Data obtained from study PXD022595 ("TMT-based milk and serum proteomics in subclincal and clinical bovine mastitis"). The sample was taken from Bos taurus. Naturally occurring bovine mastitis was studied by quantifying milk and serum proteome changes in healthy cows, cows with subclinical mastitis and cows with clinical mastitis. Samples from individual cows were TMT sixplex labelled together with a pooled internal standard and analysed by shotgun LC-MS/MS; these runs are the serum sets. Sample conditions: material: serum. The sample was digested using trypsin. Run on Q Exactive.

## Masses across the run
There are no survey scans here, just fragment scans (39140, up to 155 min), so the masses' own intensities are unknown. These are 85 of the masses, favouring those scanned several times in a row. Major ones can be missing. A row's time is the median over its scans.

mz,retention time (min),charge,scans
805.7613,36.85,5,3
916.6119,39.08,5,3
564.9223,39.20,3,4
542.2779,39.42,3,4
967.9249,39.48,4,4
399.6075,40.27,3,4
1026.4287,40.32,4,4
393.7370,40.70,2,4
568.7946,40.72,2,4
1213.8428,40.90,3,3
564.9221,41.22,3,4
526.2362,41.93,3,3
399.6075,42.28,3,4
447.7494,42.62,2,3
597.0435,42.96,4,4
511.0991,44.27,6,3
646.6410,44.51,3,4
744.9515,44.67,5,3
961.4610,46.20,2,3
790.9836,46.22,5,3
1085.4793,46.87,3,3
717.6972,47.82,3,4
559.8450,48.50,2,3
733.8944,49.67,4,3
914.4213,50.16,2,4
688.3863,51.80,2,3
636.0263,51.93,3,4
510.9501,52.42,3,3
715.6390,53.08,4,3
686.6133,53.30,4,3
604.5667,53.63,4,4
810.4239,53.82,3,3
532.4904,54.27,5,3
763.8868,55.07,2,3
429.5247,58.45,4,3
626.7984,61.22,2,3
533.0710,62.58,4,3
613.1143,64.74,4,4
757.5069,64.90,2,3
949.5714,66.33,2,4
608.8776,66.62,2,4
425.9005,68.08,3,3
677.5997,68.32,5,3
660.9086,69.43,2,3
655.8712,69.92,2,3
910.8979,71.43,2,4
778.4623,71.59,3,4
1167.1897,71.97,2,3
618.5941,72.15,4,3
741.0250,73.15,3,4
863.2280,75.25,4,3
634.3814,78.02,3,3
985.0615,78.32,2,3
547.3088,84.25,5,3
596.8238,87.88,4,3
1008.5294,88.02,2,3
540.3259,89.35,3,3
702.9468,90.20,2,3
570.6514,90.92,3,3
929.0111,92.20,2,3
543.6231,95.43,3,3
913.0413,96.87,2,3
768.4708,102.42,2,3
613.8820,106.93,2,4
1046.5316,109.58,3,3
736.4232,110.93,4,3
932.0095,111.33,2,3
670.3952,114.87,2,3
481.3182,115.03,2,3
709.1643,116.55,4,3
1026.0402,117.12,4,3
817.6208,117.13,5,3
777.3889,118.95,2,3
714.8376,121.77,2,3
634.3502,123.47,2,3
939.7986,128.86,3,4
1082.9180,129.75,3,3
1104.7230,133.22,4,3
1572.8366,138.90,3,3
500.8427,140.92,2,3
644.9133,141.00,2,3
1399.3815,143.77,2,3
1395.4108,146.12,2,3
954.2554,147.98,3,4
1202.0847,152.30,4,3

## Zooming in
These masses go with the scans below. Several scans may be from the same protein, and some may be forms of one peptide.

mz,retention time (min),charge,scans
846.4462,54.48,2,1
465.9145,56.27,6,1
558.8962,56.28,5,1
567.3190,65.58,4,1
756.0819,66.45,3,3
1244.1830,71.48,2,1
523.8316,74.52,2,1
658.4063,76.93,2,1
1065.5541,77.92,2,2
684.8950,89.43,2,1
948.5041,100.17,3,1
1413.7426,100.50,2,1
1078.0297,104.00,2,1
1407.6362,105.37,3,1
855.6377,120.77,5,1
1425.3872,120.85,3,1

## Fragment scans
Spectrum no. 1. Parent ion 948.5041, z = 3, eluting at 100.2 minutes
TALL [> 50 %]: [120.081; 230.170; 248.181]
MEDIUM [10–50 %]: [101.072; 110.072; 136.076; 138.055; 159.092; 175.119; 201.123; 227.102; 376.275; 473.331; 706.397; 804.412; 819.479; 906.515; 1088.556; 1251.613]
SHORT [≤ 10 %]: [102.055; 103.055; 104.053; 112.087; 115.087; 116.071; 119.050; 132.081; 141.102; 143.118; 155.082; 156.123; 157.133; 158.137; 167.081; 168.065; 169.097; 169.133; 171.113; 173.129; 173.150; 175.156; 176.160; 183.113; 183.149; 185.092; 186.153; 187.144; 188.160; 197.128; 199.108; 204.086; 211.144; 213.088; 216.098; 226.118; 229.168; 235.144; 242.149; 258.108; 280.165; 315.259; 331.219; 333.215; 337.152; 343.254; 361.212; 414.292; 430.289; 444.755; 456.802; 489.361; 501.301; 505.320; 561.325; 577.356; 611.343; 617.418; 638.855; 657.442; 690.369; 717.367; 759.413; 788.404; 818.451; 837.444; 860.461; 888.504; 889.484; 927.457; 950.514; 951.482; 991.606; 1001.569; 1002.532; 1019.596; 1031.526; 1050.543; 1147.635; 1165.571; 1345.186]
Top candidate: [+229.1629]-LAYEISLQEAGAVYGGNTPAAM[+15.9949]LTR selected as M+2
Match confidence: low, 50%
Ion assignments:
m/z 101.07: immonium Q
m/z 102.06: immonium E
m/z 104.05: immonium M
m/z 112.09: immonium R-NH3
m/z 136.08: immonium Y
m/z 175.12: y1+
m/z 230.17: whole tag
m/z 315.26: a1+
m/z 343.25: b1+
m/z 414.29: b2+
m/z 577.36: b3+
m/z 706.40: b4+
m/z 819.48: b5+
m/z 888.50: b6-H2O+
m/z 906.52: b6+
m/z 991.61: a7+
m/z 1019.60: b7+

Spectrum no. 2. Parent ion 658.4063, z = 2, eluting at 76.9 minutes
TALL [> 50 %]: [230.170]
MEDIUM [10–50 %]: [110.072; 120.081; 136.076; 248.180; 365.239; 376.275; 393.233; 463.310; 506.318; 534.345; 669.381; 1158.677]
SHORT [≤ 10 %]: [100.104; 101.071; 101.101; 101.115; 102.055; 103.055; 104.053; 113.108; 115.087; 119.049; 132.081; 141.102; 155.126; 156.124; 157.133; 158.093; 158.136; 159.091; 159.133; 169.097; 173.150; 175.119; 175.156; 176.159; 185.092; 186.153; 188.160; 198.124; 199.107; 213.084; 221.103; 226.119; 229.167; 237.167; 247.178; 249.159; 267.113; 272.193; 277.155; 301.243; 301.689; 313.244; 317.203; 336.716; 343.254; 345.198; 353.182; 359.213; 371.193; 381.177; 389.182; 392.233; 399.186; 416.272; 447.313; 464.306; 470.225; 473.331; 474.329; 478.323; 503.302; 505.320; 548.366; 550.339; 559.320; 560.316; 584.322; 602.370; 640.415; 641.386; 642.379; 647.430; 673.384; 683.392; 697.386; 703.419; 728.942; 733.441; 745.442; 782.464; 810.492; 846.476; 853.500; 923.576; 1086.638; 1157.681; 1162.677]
Top candidate: [+229.1629]-YLYLASK[+229.1629]
Match confidence: high, 99%
Ion assignments:
m/z 136.08: immonium Y
m/z 230.17: whole tag
m/z 365.24: a1+
m/z 376.28: y1+
m/z 393.23: b1+
m/z 463.31: y2+
m/z 478.32: a2+
m/z 506.32: b2+
m/z 534.35: y3+
m/z 641.39: a3+
m/z 647.43: y4+
m/z 669.38: b3+
m/z 782.46: b4+
m/z 810.49: y5+
m/z 853.50: b5+
m/z 923.58: y6+

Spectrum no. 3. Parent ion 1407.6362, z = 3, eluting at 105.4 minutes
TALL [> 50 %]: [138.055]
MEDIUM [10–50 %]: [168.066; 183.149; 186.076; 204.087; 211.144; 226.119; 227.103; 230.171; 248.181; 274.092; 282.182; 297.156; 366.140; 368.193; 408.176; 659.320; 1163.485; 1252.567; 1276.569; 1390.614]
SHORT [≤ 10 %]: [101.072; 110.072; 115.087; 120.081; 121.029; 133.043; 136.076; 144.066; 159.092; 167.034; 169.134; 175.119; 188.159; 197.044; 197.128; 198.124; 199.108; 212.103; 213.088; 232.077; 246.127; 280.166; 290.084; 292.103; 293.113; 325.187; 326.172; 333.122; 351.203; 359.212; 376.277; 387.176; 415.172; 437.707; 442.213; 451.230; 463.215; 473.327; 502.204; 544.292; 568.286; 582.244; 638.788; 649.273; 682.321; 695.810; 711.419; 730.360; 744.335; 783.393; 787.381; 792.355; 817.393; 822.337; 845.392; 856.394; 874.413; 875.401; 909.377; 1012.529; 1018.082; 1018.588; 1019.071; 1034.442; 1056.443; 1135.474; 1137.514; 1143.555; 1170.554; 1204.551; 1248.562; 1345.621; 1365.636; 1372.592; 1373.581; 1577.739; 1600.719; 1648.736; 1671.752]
Top candidate: [+229.1629]-EGQDAGSC[+57.0215]EINPLAC[+57.0215]LPQAATC[+57.0215]APDLPVFSHGGYPEY
Match confidence: fairly high, 90%
Ion assignments:
m/z 101.07: immonium Q
m/z 110.07: immonium H
m/z 120.08: immonium F
m/z 133.04: immonium C(cam)
m/z 136.08: immonium Y
m/z 230.17: whole tag
m/z 282.18: int. PLA
m/z 293.11: y2-H2O+
m/z 297.16: int. PQA
m/z 325.19: int. INP
m/z 326.17: int. PDL
m/z 333.12: int. ATC[+57.0215]
m/z 359.21: b1+
m/z 368.19: int. PQAA
m/z 408.18: y3+
m/z 415.17: int. HGGY
m/z 442.21: int. PLAC[+57.0215]
m/z 544.29: b3+
m/z 568.29: int. PVFSH
m/z 659.32: b4+
m/z 730.36: b5+
m/z 787.38: b6+
m/z 822.34: y7+
m/z 856.39: b7-H2O+
m/z 874.41: b7+
m/z 909.38: y8+
m/z 1034.44: b8+
m/z 1056.44: y9+
m/z 1137.51: y10-H2O+
m/z 1163.49: b9+
m/z 1252.57: y11+
m/z 1276.57: b10+
m/z 1365.64: y12+
m/z 1372.59: b11-H2O+
m/z 1373.58: b11-NH3+
m/z 1390.61: b11+
m/z 1577.74: y14+

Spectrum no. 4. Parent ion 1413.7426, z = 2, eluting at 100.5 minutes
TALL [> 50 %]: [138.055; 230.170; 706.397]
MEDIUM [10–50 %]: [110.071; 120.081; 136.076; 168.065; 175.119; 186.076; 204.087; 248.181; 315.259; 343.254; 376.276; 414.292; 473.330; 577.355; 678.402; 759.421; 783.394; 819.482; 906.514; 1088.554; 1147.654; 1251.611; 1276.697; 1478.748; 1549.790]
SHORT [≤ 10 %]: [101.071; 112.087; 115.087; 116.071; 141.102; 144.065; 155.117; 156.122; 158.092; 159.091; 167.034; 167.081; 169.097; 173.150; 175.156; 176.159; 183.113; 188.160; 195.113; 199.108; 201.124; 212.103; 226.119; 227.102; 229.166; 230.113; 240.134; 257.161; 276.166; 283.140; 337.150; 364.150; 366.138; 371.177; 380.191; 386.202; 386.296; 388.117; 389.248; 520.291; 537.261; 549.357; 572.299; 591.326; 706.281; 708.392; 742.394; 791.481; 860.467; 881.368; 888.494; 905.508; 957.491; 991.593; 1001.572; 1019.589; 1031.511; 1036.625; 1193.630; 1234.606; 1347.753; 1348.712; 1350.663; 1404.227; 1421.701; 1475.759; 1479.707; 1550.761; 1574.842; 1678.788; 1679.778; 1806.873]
Top candidate: [+229.1629]-LAYEISLQEAGAVYGGNTPAAMLTR selected as M+1
Match confidence: high, 99%
Ion assignments:
m/z 101.07: immonium Q
m/z 112.09: immonium R-NH3
m/z 136.08: immonium Y
m/z 141.10: int. PA-CO
m/z 158.09: y1-NH3+
m/z 169.10: int. PA
m/z 175.12: y1+
m/z 183.11: int. IS-H2O
m/z 199.11: int. TP
m/z 201.12: int. IS
m/z 230.17: whole tag
m/z 240.13: int. PAA
m/z 276.17: y2+
m/z 315.26: a1+
m/z 343.25: b1+
m/z 364.15: int. AYE
m/z 371.18: int. PAAM
m/z 386.30: a2+
m/z 389.25: y3+
m/z 414.29: b2+
m/z 520.29: y4+
m/z 549.36: a3+
m/z 577.36: b3+
m/z 591.33: y5+
m/z 678.40: a4+
m/z 706.40: b4+
m/z 742.39: y7-NH3+
m/z 759.42: y7+
m/z 791.48: a5+
m/z 819.48: b5+
m/z 860.47: y8+
m/z 888.49: b6-H2O+
m/z 906.51: b6+
m/z 957.49: y9-NH3+
m/z 1001.57: b7-H2O+
m/z 1019.59: b7+
m/z 1031.51: y10+
m/z 1088.55: y11+
m/z 1147.65: b8+
m/z 1234.61: y12-NH3+
m/z 1251.61: y12+
m/z 1276.70: b9+
m/z 1347.75: b10+
m/z 1350.66: y13+
m/z 1404.23: p-H2O++
m/z 1421.70: y14+
m/z 1478.75: y15+
m/z 1549.79: y16+
m/z 1574.84: b13+
m/z 1806.87: y18+

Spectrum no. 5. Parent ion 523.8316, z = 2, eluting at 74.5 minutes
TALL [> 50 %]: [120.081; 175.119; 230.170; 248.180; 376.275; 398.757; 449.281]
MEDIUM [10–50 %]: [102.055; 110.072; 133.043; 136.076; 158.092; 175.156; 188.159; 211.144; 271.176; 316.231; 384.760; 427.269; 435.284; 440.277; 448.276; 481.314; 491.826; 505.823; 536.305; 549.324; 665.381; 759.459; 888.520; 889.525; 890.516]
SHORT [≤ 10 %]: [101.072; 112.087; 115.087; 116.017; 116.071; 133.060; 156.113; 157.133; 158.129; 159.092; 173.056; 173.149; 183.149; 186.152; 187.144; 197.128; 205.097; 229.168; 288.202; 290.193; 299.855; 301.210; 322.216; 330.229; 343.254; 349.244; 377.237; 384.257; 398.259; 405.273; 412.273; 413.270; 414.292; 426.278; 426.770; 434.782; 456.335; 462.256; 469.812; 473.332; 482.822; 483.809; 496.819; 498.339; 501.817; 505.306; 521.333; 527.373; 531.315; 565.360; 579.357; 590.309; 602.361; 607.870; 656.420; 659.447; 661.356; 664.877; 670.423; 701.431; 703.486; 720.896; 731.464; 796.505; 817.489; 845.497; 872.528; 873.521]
Top candidate: [+229.1629]-FATPLIR
Match confidence: fairly high, 90%
Ion assignments:
m/z 112.09: immonium R-NH3
m/z 120.08: immonium F
m/z 158.09: y1-NH3+
m/z 175.12: y1+
m/z 230.17: whole tag
m/z 271.18: y2-NH3+
m/z 288.20: y2+
m/z 349.24: a1+
m/z 377.24: b1+
m/z 384.26: y3-NH3+
m/z 448.28: b2+
m/z 481.31: y4-NH3+
m/z 498.34: y4+
m/z 531.32: b3-H2O+
m/z 549.32: b3+
m/z 670.42: y6+
m/z 731.46: a5+
m/z 759.46: b5+

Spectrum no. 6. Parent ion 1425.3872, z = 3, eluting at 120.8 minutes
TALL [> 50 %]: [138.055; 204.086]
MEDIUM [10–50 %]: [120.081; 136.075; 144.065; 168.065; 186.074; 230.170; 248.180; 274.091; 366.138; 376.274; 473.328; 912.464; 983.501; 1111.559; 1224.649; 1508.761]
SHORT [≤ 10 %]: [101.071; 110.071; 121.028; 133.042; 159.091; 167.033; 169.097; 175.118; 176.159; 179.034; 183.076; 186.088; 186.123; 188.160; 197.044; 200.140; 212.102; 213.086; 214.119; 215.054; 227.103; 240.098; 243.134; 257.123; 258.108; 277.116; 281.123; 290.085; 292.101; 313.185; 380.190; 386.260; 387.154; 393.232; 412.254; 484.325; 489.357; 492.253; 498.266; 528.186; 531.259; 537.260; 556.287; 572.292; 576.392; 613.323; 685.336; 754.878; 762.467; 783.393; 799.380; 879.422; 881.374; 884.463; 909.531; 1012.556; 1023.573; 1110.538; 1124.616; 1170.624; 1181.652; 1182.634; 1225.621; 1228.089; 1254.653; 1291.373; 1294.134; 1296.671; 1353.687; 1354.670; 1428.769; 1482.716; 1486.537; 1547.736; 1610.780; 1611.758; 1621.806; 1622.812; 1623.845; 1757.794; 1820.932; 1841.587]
Top candidate: [+229.1629]-YYENLAQLEEQFEAGQVNVVVIPDDGTGGFWSLK[+229.1629]
Match confidence: fairly high, 90%
Ion assignments:
m/z 101.07: immonium Q
m/z 120.08: immonium F
m/z 136.08: immonium Y
m/z 159.09: immonium W
m/z 230.17: whole tag
m/z 240.10: int. EAG-H2O
m/z 257.12: int. AGQ
m/z 258.11: int. EAG
m/z 313.19: int. LAQ
m/z 376.27: y1+
m/z 393.23: b1+
m/z 412.25: int. VNVV
m/z 489.36: y2+
m/z 556.29: b2+
m/z 576.39: y3+
m/z 685.34: b3+
m/z 754.88: y12++
m/z 762.47: y4+
m/z 799.38: b4+
m/z 884.46: a5+
m/z 909.53: y5+
m/z 912.46: b5+
m/z 983.50: b6+
m/z 1023.57: y7+
m/z 1111.56: b7+
m/z 1124.62: y8+
m/z 1181.65: y9+
m/z 1224.65: b8+
m/z 1296.67: y10+
m/z 1353.69: b9+
m/z 1482.72: b10+
m/z 1508.76: y12+
m/z 1610.78: b11+

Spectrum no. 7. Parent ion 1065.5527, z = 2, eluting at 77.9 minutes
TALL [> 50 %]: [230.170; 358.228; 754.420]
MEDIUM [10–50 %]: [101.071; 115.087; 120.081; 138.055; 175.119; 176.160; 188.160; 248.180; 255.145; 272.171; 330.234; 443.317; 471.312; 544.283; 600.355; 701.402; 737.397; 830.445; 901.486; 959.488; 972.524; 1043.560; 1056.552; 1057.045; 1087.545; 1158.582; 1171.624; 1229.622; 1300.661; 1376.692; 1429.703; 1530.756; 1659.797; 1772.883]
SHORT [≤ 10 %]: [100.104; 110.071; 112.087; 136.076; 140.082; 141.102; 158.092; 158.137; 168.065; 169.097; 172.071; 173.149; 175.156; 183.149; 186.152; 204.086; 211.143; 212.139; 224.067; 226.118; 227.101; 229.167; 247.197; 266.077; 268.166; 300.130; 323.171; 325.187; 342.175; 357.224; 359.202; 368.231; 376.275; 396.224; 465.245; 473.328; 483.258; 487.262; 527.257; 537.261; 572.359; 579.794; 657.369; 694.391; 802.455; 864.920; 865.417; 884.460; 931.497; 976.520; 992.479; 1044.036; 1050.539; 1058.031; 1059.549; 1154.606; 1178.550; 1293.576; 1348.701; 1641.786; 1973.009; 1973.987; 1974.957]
Top candidate: [+229.1629]-QLETEEQAAFPLGGASPR
Match confidence: high, 99%
Ion assignments:
m/z 101.07: immonium Q
m/z 112.09: immonium R-NH3
m/z 120.08: immonium F
m/z 158.09: y1-NH3+
m/z 175.12: y1+
m/z 183.15: int. PL-CO
m/z 211.14: int. PL
m/z 230.17: whole tag
m/z 255.15: y2-NH3+
m/z 268.17: int. PLG
m/z 272.17: y2+
m/z 325.19: int. PLGG
m/z 330.23: a1+
m/z 342.18: y3-NH3+
m/z 358.23: b1+
m/z 359.20: y3+
m/z 396.22: int. PLGGA
m/z 443.32: a2+
m/z 471.31: b2+
m/z 483.26: int. PLGGAS
m/z 487.26: y5+
m/z 527.26: y6-NH3+
m/z 544.28: y6+
m/z 572.36: a3+
m/z 600.36: b3+
m/z 657.37: y7+
m/z 701.40: b4+
m/z 737.40: y8-NH3+
m/z 754.42: y8+
m/z 802.46: a5+
m/z 830.45: b5+
m/z 884.46: y9-NH3+
m/z 901.49: y9+
m/z 931.50: a6+
m/z 959.49: b6+
m/z 972.52: y10+
m/z 1043.56: y11+
m/z 1056.55: p-H2O++
m/z 1057.05: p-NH3++
m/z 1059.55: a7+
m/z 1087.55: b7+
m/z 1158.58: b8+
m/z 1171.62: y12+
m/z 1229.62: b9+
m/z 1300.66: y13+
m/z 1348.70: a10+
m/z 1376.69: b10+
m/z 1429.70: y14+
m/z 1530.76: y15+
m/z 1641.79: y16-H2O+
m/z 1659.80: y16+
m/z 1772.88: y17+

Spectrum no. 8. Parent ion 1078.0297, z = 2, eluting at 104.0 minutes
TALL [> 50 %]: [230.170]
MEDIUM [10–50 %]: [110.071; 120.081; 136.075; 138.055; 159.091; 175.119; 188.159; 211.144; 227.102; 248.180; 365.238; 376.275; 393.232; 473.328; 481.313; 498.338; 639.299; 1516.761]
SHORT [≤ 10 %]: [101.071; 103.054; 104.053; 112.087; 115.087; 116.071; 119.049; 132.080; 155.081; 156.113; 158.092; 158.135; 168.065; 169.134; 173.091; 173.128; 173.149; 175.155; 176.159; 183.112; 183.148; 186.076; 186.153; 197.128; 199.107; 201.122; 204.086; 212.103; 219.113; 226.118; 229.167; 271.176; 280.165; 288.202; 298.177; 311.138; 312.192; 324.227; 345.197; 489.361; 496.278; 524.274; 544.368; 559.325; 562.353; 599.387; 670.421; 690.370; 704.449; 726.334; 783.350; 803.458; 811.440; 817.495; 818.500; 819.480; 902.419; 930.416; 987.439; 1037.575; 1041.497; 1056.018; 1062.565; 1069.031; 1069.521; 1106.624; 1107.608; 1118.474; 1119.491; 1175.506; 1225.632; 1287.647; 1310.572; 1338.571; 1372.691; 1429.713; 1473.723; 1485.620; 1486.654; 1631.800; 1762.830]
Against scan 5, the neutral mass is about 1108.40 Da heavier. Recurring here: that scan's y1+, y2+, y4+ and y6+. Shifted by that mass: that scan's b1+ to 1485.62 (b11+ here).
Top candidate: [+229.1629]-YMDSGFGMGYFATPLIR
Match confidence: high, 99%
Ion assignments:
m/z 104.05: immonium M
m/z 112.09: immonium R-NH3
m/z 120.08: immonium F
m/z 136.08: immonium Y
m/z 155.08: int. AT-H2O
m/z 158.09: y1-NH3+
m/z 173.09: int. AT
m/z 175.12: y1+
m/z 183.15: int. PL-CO
m/z 199.11: int. TP
m/z 211.14: int. PL
m/z 219.11: int. FA
m/z 230.17: whole tag
m/z 271.18: y2-NH3+
m/z 288.20: y2+
m/z 311.14: int. YF
m/z 312.19: int. TPL
m/z 324.23: int. PLI
m/z 365.24: a1+
m/z 393.23: b1+
m/z 481.31: y4-NH3+
m/z 496.28: a2+
m/z 498.34: y4+
m/z 524.27: b2+
m/z 599.39: y5+
m/z 639.30: b3+
m/z 670.42: y6+
m/z 726.33: b4+
m/z 783.35: b5+
m/z 817.50: y7+
m/z 902.42: a6+
m/z 930.42: b6+
m/z 987.44: b7+
m/z 1037.58: y9+
m/z 1069.03: p-H2O++
m/z 1069.52: p-NH3++
m/z 1118.47: b8+
m/z 1175.51: b9+
m/z 1225.63: y11+
m/z 1310.57: a10+
m/z 1338.57: b10+
m/z 1372.69: y12+
m/z 1429.71: y13+
m/z 1485.62: b11+
m/z 1516.76: y14+
m/z 1631.80: y15+
m/z 1762.83: y16+

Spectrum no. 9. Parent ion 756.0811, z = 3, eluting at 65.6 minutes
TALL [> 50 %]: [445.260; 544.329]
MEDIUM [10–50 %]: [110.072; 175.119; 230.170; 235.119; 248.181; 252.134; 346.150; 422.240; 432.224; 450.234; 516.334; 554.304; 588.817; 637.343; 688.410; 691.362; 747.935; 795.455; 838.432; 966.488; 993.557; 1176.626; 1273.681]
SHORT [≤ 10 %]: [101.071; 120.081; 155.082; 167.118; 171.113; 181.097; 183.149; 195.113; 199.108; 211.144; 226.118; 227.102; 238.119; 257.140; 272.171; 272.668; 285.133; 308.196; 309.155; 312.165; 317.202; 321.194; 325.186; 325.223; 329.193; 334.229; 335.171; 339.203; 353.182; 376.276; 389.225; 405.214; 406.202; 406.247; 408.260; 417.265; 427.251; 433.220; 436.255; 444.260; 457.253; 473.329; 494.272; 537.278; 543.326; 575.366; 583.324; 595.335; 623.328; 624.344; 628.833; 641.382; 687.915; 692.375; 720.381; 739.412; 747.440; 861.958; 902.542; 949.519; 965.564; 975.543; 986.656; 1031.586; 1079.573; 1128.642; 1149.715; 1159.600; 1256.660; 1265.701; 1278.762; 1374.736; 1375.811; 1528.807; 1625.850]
Top candidate: [+229.1629]-SQVPPGPTPPLQFHPQGPR
Match confidence: high, 99%
Ion assignments:
m/z 101.07: immonium Q
m/z 110.07: immonium H
m/z 120.08: immonium F
m/z 155.08: int. PG
m/z 167.12: int. PP-CO
m/z 171.11: int. PT-CO
m/z 175.12: y1+
m/z 181.10: int. PT-H2O
m/z 183.15: int. PL-CO
m/z 195.11: int. PP
m/z 199.11: int. PT
m/z 211.14: int. PL
m/z 226.12: int. PQ
m/z 230.17: whole tag
m/z 235.12: int. HP
m/z 252.13: int. PPG
m/z 257.14: int. FH-CO
m/z 272.17: y2+
m/z 285.13: int. FH
m/z 308.20: int. PPL
m/z 312.17: y3-NH3+
m/z 317.20: b1+
m/z 325.19: int. QVP
m/z 329.19: y3+
m/z 339.20: int. PLQ
m/z 353.18: int. PGPT
m/z 417.27: a2+
m/z 422.24: int. QVPP
m/z 427.25: b2-H2O+
m/z 436.26: int. PPLQ
m/z 445.26: b2+
m/z 450.23: int. PPGPT
m/z 457.25: y4+
m/z 516.33: a3+
m/z 537.28: y5-NH3+
m/z 544.33: b3+
m/z 554.30: y5+
m/z 583.32: int. PPLQF
m/z 588.82: y10++
m/z 623.33: int. PLQFH
m/z 628.83: y11-NH3++
m/z 637.34: y11++
m/z 641.38: b4+
m/z 691.36: y6+
m/z 720.38: int. PPLQFH
m/z 795.46: b6+
m/z 838.43: y7+
m/z 861.96: y16++
m/z 965.56: a8+
m/z 966.49: y8+
m/z 975.54: b8-H2O+
m/z 993.56: b8+
m/z 1079.57: y9+
m/z 1159.60: y10-NH3+
m/z 1176.63: y10+
m/z 1256.66: y11-NH3+
m/z 1273.68: y11+
m/z 1374.74: y12+
m/z 1528.81: y14+
m/z 1625.85: y15+

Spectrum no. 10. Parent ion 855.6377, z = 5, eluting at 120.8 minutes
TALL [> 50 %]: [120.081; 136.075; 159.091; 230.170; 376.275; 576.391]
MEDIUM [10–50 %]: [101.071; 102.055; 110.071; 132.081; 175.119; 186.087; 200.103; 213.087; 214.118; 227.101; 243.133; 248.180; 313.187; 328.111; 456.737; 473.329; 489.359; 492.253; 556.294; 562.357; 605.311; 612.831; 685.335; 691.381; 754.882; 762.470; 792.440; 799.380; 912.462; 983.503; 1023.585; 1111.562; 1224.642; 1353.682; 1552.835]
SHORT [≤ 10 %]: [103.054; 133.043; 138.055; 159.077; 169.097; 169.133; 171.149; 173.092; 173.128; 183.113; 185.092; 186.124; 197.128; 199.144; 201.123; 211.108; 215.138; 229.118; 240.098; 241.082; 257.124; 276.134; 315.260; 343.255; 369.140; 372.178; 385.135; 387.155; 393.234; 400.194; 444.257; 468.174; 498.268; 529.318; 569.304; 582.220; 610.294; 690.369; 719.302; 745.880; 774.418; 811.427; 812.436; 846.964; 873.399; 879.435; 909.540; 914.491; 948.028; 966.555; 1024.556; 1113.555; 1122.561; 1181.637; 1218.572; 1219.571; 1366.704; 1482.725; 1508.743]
The same neutral mass as scan 6, in a different charge state and at about the same time. Recurring here: scan 6's y2+, y3+, y4+, y5+, y7+, y9+, y12+ and y12++.
Top candidate: [+229.1629]-YYENLAQLEEQFEAGQVNVVVIPDDGTGGFWSLK[+229.1629]
Match confidence: high, 99%
Ion assignments:
m/z 101.07: immonium Q
m/z 102.06: immonium E
m/z 120.08: immonium F
m/z 136.08: immonium Y
m/z 159.08: int. GT
m/z 159.09: immonium W
m/z 171.15: int. VV-CO
m/z 173.13: int. SL-CO
m/z 183.11: int. SL-H2O
m/z 185.09: int. PD-CO
m/z 186.09: int. GQ
m/z 186.12: int. VN-CO
m/z 199.14: int. VV
m/z 200.10: int. AQ
m/z 201.12: int. SL
m/z 213.09: int. PD
m/z 214.12: int. VN
m/z 215.14: int. LE-CO
m/z 230.17: whole tag
m/z 243.13: int. LE
m/z 257.12: int. AGQ
m/z 276.13: int. QF
m/z 313.19: int. LAQ
m/z 328.11: int. PDD
m/z 372.18: int. LEE
m/z 376.28: y1+
m/z 385.14: int. PDDG
m/z 393.23: b1+
m/z 489.36: y2+
m/z 556.29: b2+
m/z 576.39: y3+
m/z 685.34: b3+
m/z 745.88: y12-H2O++
m/z 754.88: y12++
m/z 762.47: y4+
m/z 799.38: b4+
m/z 811.43: y13++
m/z 909.54: y5+
m/z 912.46: b5+
m/z 966.56: y6+
m/z 983.50: b6+
m/z 1023.59: y7+
m/z 1111.56: b7+
m/z 1181.64: y9+
m/z 1224.64: b8+
m/z 1353.68: b9+
m/z 1482.73: b10+
m/z 1508.74: y12+

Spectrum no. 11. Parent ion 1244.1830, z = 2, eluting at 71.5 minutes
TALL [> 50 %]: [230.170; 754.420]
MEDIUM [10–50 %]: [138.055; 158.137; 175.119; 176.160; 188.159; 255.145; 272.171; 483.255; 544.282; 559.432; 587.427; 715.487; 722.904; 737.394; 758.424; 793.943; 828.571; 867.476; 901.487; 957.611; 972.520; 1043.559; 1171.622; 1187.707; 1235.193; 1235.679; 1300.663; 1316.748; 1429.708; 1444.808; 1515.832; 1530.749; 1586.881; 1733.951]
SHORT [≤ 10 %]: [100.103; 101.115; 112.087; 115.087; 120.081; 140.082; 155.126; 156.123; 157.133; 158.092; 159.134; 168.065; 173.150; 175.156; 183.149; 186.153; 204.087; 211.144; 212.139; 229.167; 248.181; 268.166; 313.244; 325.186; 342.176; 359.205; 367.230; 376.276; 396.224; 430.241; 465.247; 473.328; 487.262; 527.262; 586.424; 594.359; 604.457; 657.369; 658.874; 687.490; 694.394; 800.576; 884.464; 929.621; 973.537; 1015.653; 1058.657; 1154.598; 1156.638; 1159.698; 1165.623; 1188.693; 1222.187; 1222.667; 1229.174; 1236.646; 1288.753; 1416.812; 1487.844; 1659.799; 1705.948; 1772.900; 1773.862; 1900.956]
Against scan 7, this peptide measures about 357.26 Da heavier. Recurring here: scan 7's y10+, y11+, y12+, y13+, y14+, y15+, y16+ and y17+. Shifted by that mass: that scan's b1+ to 715.49 (b2+ here), b2+ to 828.57 (b3+ here), b3+ to 957.61 (b4+ here), b4+ to 1058.66 (b5+ here), b5+ to 1187.71 (b6+ here).
Top candidate: [+229.1629]-K[+229.1629]QLETEEQAAFPLGGASPR
Match confidence: high, 99%
Ion assignments:
m/z 112.09: immonium R-NH3
m/z 120.08: immonium F
m/z 158.09: y1-NH3+
m/z 175.12: y1+
m/z 183.15: int. PL-CO
m/z 211.14: int. PL
m/z 230.17: whole tag
m/z 255.15: y2-NH3+
m/z 268.17: int. PLG
m/z 272.17: y2+
m/z 325.19: int. PLGG
m/z 342.18: y3-NH3+
m/z 359.21: y3+
m/z 396.22: int. PLGGA
m/z 430.24: y4+
m/z 483.26: int. PLGGAS
m/z 487.26: y5+
m/z 527.26: y6-NH3+
m/z 544.28: y6+
m/z 559.43: a1+
m/z 587.43: b1+
m/z 657.37: y7+
m/z 687.49: a2+
m/z 715.49: b2+
m/z 737.39: y8-NH3+
m/z 754.42: y8+
m/z 758.42: b9++
m/z 793.94: b10++
m/z 800.58: a3+
m/z 828.57: b3+
m/z 867.48: b11++
m/z 884.46: y9-NH3+
m/z 901.49: y9+
m/z 929.62: a4+
m/z 957.61: b4+
m/z 972.52: y10+
m/z 1043.56: y11+
m/z 1058.66: b5+
m/z 1154.60: y12-NH3+
m/z 1171.62: y12+
m/z 1187.71: b6+
m/z 1235.68: p-NH3++
m/z 1288.75: a7+
m/z 1300.66: y13+
m/z 1316.75: b7+
m/z 1416.81: a8+
m/z 1429.71: y14+
m/z 1444.81: b8+
m/z 1487.84: a9+
m/z 1515.83: b9+
m/z 1530.75: y15+
m/z 1586.88: b10+
m/z 1659.80: y16+
m/z 1705.95: a11+
m/z 1733.95: b11+
m/z 1772.90: y17+
m/z 1900.96: y18+

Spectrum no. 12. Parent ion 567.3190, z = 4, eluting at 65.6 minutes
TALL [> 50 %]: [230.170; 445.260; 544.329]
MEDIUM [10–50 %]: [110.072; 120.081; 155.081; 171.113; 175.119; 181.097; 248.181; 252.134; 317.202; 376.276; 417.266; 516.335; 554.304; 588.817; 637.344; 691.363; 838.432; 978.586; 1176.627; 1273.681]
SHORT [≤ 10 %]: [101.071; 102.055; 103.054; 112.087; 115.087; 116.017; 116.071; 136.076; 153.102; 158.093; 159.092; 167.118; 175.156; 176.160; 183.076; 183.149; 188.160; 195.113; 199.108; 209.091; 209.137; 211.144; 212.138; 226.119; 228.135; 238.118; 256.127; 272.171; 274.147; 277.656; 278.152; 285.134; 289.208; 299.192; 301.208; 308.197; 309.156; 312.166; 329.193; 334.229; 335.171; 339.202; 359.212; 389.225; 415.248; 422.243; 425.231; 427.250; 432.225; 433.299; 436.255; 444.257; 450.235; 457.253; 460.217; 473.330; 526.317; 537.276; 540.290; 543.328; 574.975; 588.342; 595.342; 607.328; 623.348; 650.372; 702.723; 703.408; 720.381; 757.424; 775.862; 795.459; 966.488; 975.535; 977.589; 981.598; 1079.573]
The same neutral mass as scan 9, at another charge and at about the same time. Recurring here: scan 9's y6+, y7+, y8+, y9+, y10+, y10++, y11+ and y11++.
Top candidate: [+229.1629]-SQVPPGPTPPLQFHPQGPR
Match confidence: fairly high, 90%
Ion assignments:
m/z 101.07: immonium Q
m/z 110.07: immonium H
m/z 112.09: immonium R-NH3
m/z 120.08: immonium F
m/z 155.08: int. PG
m/z 158.09: y1-NH3+
m/z 167.12: int. PP-CO
m/z 171.11: int. PT-CO
m/z 175.12: y1+
m/z 181.10: int. PT-H2O
m/z 183.15: int. PL-CO
m/z 195.11: int. PP
m/z 199.11: int. PT
m/z 211.14: int. PL
m/z 226.12: int. PQ
m/z 228.14: int. QV
m/z 230.17: whole tag
m/z 238.12: int. GPT-H2O
m/z 252.13: int. PPG
m/z 256.13: int. GPT
m/z 272.17: y2+
m/z 277.66: y5++
m/z 285.13: int. FH
m/z 289.21: a1+
m/z 308.20: int. PPL
m/z 312.17: y3-NH3+
m/z 317.20: b1+
m/z 329.19: y3+
m/z 339.20: int. PLQ
m/z 417.27: a2+
m/z 422.24: int. QVPP
m/z 425.23: y11+++
m/z 427.25: b2-H2O+
m/z 436.26: int. PPLQ
m/z 445.26: b2+
m/z 450.24: int. PPGPT
m/z 457.25: y4+
m/z 516.34: a3+
m/z 526.32: b3-H2O+
m/z 537.28: y5-NH3+
m/z 540.29: y9++
m/z 544.33: b3+
m/z 554.30: y5+
m/z 574.98: y16+++
m/z 588.82: y10++
m/z 637.34: y11++
m/z 691.36: y6+
m/z 720.38: int. PPLQFH
m/z 795.46: b6+
m/z 838.43: y7+
m/z 966.49: y8+
m/z 1079.57: y9+
m/z 1176.63: y10+
m/z 1273.68: y11+

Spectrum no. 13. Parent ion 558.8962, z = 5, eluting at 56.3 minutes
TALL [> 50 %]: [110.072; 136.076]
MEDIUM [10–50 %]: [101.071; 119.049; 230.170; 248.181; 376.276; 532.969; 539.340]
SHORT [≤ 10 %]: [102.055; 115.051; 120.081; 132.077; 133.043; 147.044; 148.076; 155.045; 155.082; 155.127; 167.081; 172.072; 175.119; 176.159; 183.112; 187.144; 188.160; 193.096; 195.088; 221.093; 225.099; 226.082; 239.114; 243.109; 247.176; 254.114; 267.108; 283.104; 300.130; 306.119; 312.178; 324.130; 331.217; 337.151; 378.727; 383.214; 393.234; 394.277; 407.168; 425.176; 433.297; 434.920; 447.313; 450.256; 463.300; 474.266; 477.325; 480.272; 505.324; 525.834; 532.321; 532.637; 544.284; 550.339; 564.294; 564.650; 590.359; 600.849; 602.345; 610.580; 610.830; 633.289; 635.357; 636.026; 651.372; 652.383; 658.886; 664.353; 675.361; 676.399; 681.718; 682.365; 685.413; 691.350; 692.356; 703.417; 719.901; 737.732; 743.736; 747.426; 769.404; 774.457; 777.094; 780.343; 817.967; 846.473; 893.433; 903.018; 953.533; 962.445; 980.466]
Top candidate: [+229.1629]-YGNQVGEHTLGPVHTHSAHYK[+229.1629]
Match confidence: fairly high, 90%
Ion assignments:
m/z 101.07: immonium Q
m/z 102.06: immonium E
m/z 110.07: immonium H
m/z 136.08: immonium Y
m/z 230.17: whole tag
m/z 300.13: int. GNQ
m/z 306.12: int. GEH-H2O
m/z 324.13: int. GEH
m/z 376.28: y1+
m/z 393.23: b1+
m/z 425.18: int. GEHT
m/z 450.26: b2+
m/z 539.34: y2+
m/z 564.29: b3+
m/z 676.40: y3+
m/z 692.36: b4+

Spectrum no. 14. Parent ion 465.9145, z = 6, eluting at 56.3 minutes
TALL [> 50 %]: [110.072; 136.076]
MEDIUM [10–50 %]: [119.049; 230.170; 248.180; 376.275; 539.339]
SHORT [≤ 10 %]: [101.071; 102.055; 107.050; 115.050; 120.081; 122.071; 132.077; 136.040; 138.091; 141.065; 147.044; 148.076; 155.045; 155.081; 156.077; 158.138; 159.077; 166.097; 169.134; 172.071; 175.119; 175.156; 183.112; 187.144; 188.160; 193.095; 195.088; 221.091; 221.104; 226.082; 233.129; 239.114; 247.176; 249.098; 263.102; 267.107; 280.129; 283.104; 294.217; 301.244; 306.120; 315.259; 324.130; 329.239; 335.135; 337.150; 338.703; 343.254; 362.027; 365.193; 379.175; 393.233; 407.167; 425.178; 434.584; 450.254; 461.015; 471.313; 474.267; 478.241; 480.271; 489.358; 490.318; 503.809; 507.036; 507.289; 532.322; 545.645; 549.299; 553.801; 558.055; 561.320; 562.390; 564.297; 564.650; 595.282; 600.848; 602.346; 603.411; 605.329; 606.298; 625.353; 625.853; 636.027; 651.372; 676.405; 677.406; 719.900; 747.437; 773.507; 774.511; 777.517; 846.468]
Same neutral mass as scan 13, in a different charge state and at about the same time. The peaks in common include scan 13's b1+, b2+, b3+, y1+, y2+ and y3+.
Top candidate: [+229.1629]-YGNQVGEHTLGPVHTHSAHYK[+229.1629]
Match confidence: fairly high, 90%
Ion assignments:
m/z 101.07: immonium Q
m/z 102.06: immonium E
m/z 110.07: immonium H
m/z 136.08: immonium Y
m/z 141.07: int. SA-H2O
m/z 155.08: int. GP
m/z 159.08: int. SA
m/z 172.07: int. GN
m/z 221.10: int. HT-H2O
m/z 230.17: whole tag
m/z 239.11: int. HT
m/z 249.10: int. EH-H2O
m/z 267.11: int. EH
m/z 306.12: int. GEH-H2O
m/z 324.13: int. GEH
m/z 338.70: y3++
m/z 376.28: y1+
m/z 393.23: b1+
m/z 425.18: int. GEHT
m/z 450.25: b2+
m/z 539.34: y2+
m/z 564.30: b3+
m/z 676.41: y3+
m/z 747.44: y4+

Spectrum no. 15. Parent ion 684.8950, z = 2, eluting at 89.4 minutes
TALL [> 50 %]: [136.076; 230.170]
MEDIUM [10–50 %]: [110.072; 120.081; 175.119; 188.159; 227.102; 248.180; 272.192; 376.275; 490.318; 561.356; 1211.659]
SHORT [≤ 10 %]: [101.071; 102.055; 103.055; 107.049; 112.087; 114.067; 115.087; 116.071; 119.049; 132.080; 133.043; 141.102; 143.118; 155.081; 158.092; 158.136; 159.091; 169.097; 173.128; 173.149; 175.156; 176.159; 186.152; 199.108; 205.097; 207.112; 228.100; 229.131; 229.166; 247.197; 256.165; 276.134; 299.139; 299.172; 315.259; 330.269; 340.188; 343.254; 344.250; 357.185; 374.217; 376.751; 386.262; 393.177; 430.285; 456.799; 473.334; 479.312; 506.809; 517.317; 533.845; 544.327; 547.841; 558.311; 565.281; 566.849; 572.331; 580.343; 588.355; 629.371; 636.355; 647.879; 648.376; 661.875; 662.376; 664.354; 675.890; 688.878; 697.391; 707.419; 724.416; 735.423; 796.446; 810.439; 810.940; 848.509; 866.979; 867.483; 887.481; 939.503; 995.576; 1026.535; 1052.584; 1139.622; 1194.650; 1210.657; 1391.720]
Top candidate: [+229.1629]-ISSAFLFGAAR
Match confidence: fairly high, 95%
Ion assignments:
m/z 112.09: immonium R-NH3
m/z 120.08: immonium F
m/z 158.09: y1-NH3+
m/z 175.12: y1+
m/z 229.13: y2-NH3+
m/z 230.17: whole tag
m/z 315.26: a1+
m/z 343.25: b1+
m/z 357.19: y4-NH3+
m/z 374.22: y4+
m/z 430.29: b2+
m/z 517.32: b3+
m/z 588.36: b4+
m/z 675.89: p-H2O++
m/z 735.42: b5+
m/z 848.51: b6+
m/z 939.50: y9+
m/z 995.58: b7+
m/z 1026.54: y10+

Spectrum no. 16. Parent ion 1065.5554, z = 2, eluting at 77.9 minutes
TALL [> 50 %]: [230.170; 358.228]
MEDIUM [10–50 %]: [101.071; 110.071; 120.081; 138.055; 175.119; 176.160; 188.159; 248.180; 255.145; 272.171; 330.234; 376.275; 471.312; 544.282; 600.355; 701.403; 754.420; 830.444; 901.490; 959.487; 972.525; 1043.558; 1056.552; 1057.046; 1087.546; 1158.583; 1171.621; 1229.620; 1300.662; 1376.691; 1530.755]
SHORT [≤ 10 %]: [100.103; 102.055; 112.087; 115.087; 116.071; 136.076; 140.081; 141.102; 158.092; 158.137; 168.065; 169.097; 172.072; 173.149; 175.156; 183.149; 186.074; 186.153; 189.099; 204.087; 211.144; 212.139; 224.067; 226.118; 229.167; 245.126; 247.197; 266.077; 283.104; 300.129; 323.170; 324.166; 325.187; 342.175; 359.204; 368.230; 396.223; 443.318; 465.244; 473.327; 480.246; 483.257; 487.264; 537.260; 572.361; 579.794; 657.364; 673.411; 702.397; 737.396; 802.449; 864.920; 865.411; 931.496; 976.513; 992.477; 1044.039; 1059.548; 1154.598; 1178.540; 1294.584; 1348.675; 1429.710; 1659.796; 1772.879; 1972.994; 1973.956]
The same precursor as scan 7 and at about the same time. Shared peaks include that scan's y10+, y11+, y12+, y13+, y14+, y15+, y16+ and y17+.
Top candidate: [+229.1629]-QLETEEQAAFPLGGASPR
Match confidence: high, 99%
Ion assignments:
m/z 101.07: immonium Q
m/z 102.06: immonium E
m/z 112.09: immonium R-NH3
m/z 120.08: immonium F
m/z 158.09: y1-NH3+
m/z 175.12: y1+
m/z 183.15: int. PL-CO
m/z 211.14: int. PL
m/z 230.17: whole tag
m/z 255.15: y2-NH3+
m/z 272.17: y2+
m/z 325.19: int. PLGG
m/z 330.23: a1+
m/z 342.18: y3-NH3+
m/z 358.23: b1+
m/z 359.20: y3+
m/z 396.22: int. PLGGA
m/z 443.32: a2+
m/z 471.31: b2+
m/z 483.26: int. PLGGAS
m/z 487.26: y5+
m/z 544.28: y6+
m/z 572.36: a3+
m/z 600.36: b3+
m/z 657.36: y7+
m/z 673.41: a4+
m/z 701.40: b4+
m/z 737.40: y8-NH3+
m/z 754.42: y8+
m/z 802.45: a5+
m/z 830.44: b5+
m/z 901.49: y9+
m/z 931.50: a6+
m/z 959.49: b6+
m/z 972.53: y10+
m/z 1043.56: y11+
m/z 1056.55: p-H2O++
m/z 1057.05: p-NH3++
m/z 1059.55: a7+
m/z 1087.55: b7+
m/z 1154.60: y12-NH3+
m/z 1158.58: b8+
m/z 1171.62: y12+
m/z 1229.62: b9+
m/z 1300.66: y13+
m/z 1376.69: b10+
m/z 1429.71: y14+
m/z 1530.76: y15+
m/z 1659.80: y16+
m/z 1772.88: y17+

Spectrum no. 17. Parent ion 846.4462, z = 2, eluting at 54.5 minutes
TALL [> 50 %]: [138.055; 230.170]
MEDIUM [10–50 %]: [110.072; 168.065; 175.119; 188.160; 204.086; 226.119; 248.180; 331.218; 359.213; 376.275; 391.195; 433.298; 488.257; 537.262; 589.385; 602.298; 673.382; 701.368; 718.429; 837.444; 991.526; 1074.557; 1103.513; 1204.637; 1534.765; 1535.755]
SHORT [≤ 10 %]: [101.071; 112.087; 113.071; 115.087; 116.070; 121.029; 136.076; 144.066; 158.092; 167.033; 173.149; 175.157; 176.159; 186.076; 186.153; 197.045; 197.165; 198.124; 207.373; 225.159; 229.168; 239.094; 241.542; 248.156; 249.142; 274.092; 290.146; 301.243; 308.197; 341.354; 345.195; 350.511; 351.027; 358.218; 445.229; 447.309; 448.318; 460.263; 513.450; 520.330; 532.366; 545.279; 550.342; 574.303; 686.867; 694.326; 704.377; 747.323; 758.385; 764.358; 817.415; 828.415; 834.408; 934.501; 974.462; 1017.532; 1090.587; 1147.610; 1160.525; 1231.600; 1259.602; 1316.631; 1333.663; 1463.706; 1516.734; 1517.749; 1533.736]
Top candidate: [+229.1629]-EEGGVGSEEGVGK[+229.1629]
Match confidence: high, 99%
Ion assignments:
m/z 230.17: whole tag
m/z 331.22: a1+
m/z 359.21: b1+
m/z 376.28: y1+
m/z 433.30: y2+
m/z 460.26: a2+
m/z 488.26: b2+
m/z 532.37: y3+
m/z 545.28: b3+
m/z 574.30: y10++
m/z 589.39: y4+
m/z 602.30: b4+
m/z 701.37: b5+
m/z 718.43: y5+
m/z 758.39: b6+
m/z 837.44: p-H2O++
m/z 934.50: y7+
m/z 974.46: b8+
m/z 991.53: y8+
m/z 1090.59: y9+
m/z 1103.51: b9+
m/z 1147.61: y10+
m/z 1160.53: b10+
m/z 1204.64: y11+
m/z 1231.60: a11+
m/z 1259.60: b11+
m/z 1316.63: b12+
m/z 1333.66: y12+

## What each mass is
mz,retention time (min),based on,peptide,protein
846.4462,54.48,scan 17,[+229.1629]-EEGGVGSEEGVGK[+229.1629],"Primary amine oxidase, liver isozyme (Q29437)"
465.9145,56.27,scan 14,[+229.1629]-YGNQVGEHTLGPVHTHSAHYK[+229.1629],"Primary amine oxidase, liver isozyme (Q29437)"
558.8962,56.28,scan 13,[+229.1629]-YGNQVGEHTLGPVHTHSAHYK[+229.1629],"Primary amine oxidase, liver isozyme (Q29437)"
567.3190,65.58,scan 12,[+229.1629]-SQVPPGPTPPLQFHPQGPR,"Primary amine oxidase, liver isozyme (Q29437)"
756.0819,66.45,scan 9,[+229.1629]-SQVPPGPTPPLQFHPQGPR,"Primary amine oxidase, liver isozyme (Q29437)"
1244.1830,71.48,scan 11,[+229.1629]-K[+229.1629]QLETEEQAAFPLGGASPR,"Primary amine oxidase, liver isozyme (Q29437) (or a close relative)"
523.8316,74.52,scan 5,[+229.1629]-FATPLIR,"Primary amine oxidase, liver isozyme (Q29437)"
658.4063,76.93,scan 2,[+229.1629]-YLYLASK[+229.1629],"Primary amine oxidase, liver isozyme (Q29437) (or a close relative)"
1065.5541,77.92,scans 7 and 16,[+229.1629]-QLETEEQAAFPLGGASPR,"Primary amine oxidase, liver isozyme (Q29437) (or a close relative)"
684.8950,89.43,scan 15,[+229.1629]-ISSAFLFGAAR,"Primary amine oxidase, liver isozyme (Q29437)"
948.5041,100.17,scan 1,[+229.1629]-LAYEISLQEAGAVYGGNTPAAM[+15.9949]LTR selected as M+2 (uncertain),"Primary amine oxidase, liver isozyme (Q29437), if the peptide is right"
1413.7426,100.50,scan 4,[+229.1629]-LAYEISLQEAGAVYGGNTPAAMLTR selected as M+1,"Primary amine oxidase, liver isozyme (Q29437)"
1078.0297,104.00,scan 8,[+229.1629]-YMDSGFGMGYFATPLIR,"Primary amine oxidase, liver isozyme (Q29437)"
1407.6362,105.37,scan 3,[+229.1629]-EGQDAGSC[+57.0215]EINPLAC[+57.0215]LPQAATC[+57.0215]APDLPVFSHGGYPEY,"Primary amine oxidase, liver isozyme (Q29437)"
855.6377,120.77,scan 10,[+229.1629]-YYENLAQLEEQFEAGQVNVVVIPDDGTGGFWSLK[+229.1629],"Primary amine oxidase, liver isozyme (Q29437)"
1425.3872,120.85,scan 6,[+229.1629]-YYENLAQLEEQFEAGQVNVVVIPDDGTGGFWSLK[+229.1629],"Primary amine oxidase, liver isozyme (Q29437)"

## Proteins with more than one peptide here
- Scans 2, 3, 4, 5, 6, 7, 8, 9, 10, 11, 12, 13, 14, 15, 16 and 17: 12 peptides of Primary amine oxidase, liver isozyme (Q29437). These scans cover residues 18-30, 269-321, 358-399, 494-504, 506-526, 566-591 and 726-762 of its 762 residues. 3 of the peptides could also come from a close relative. Scan 1 may belong here too.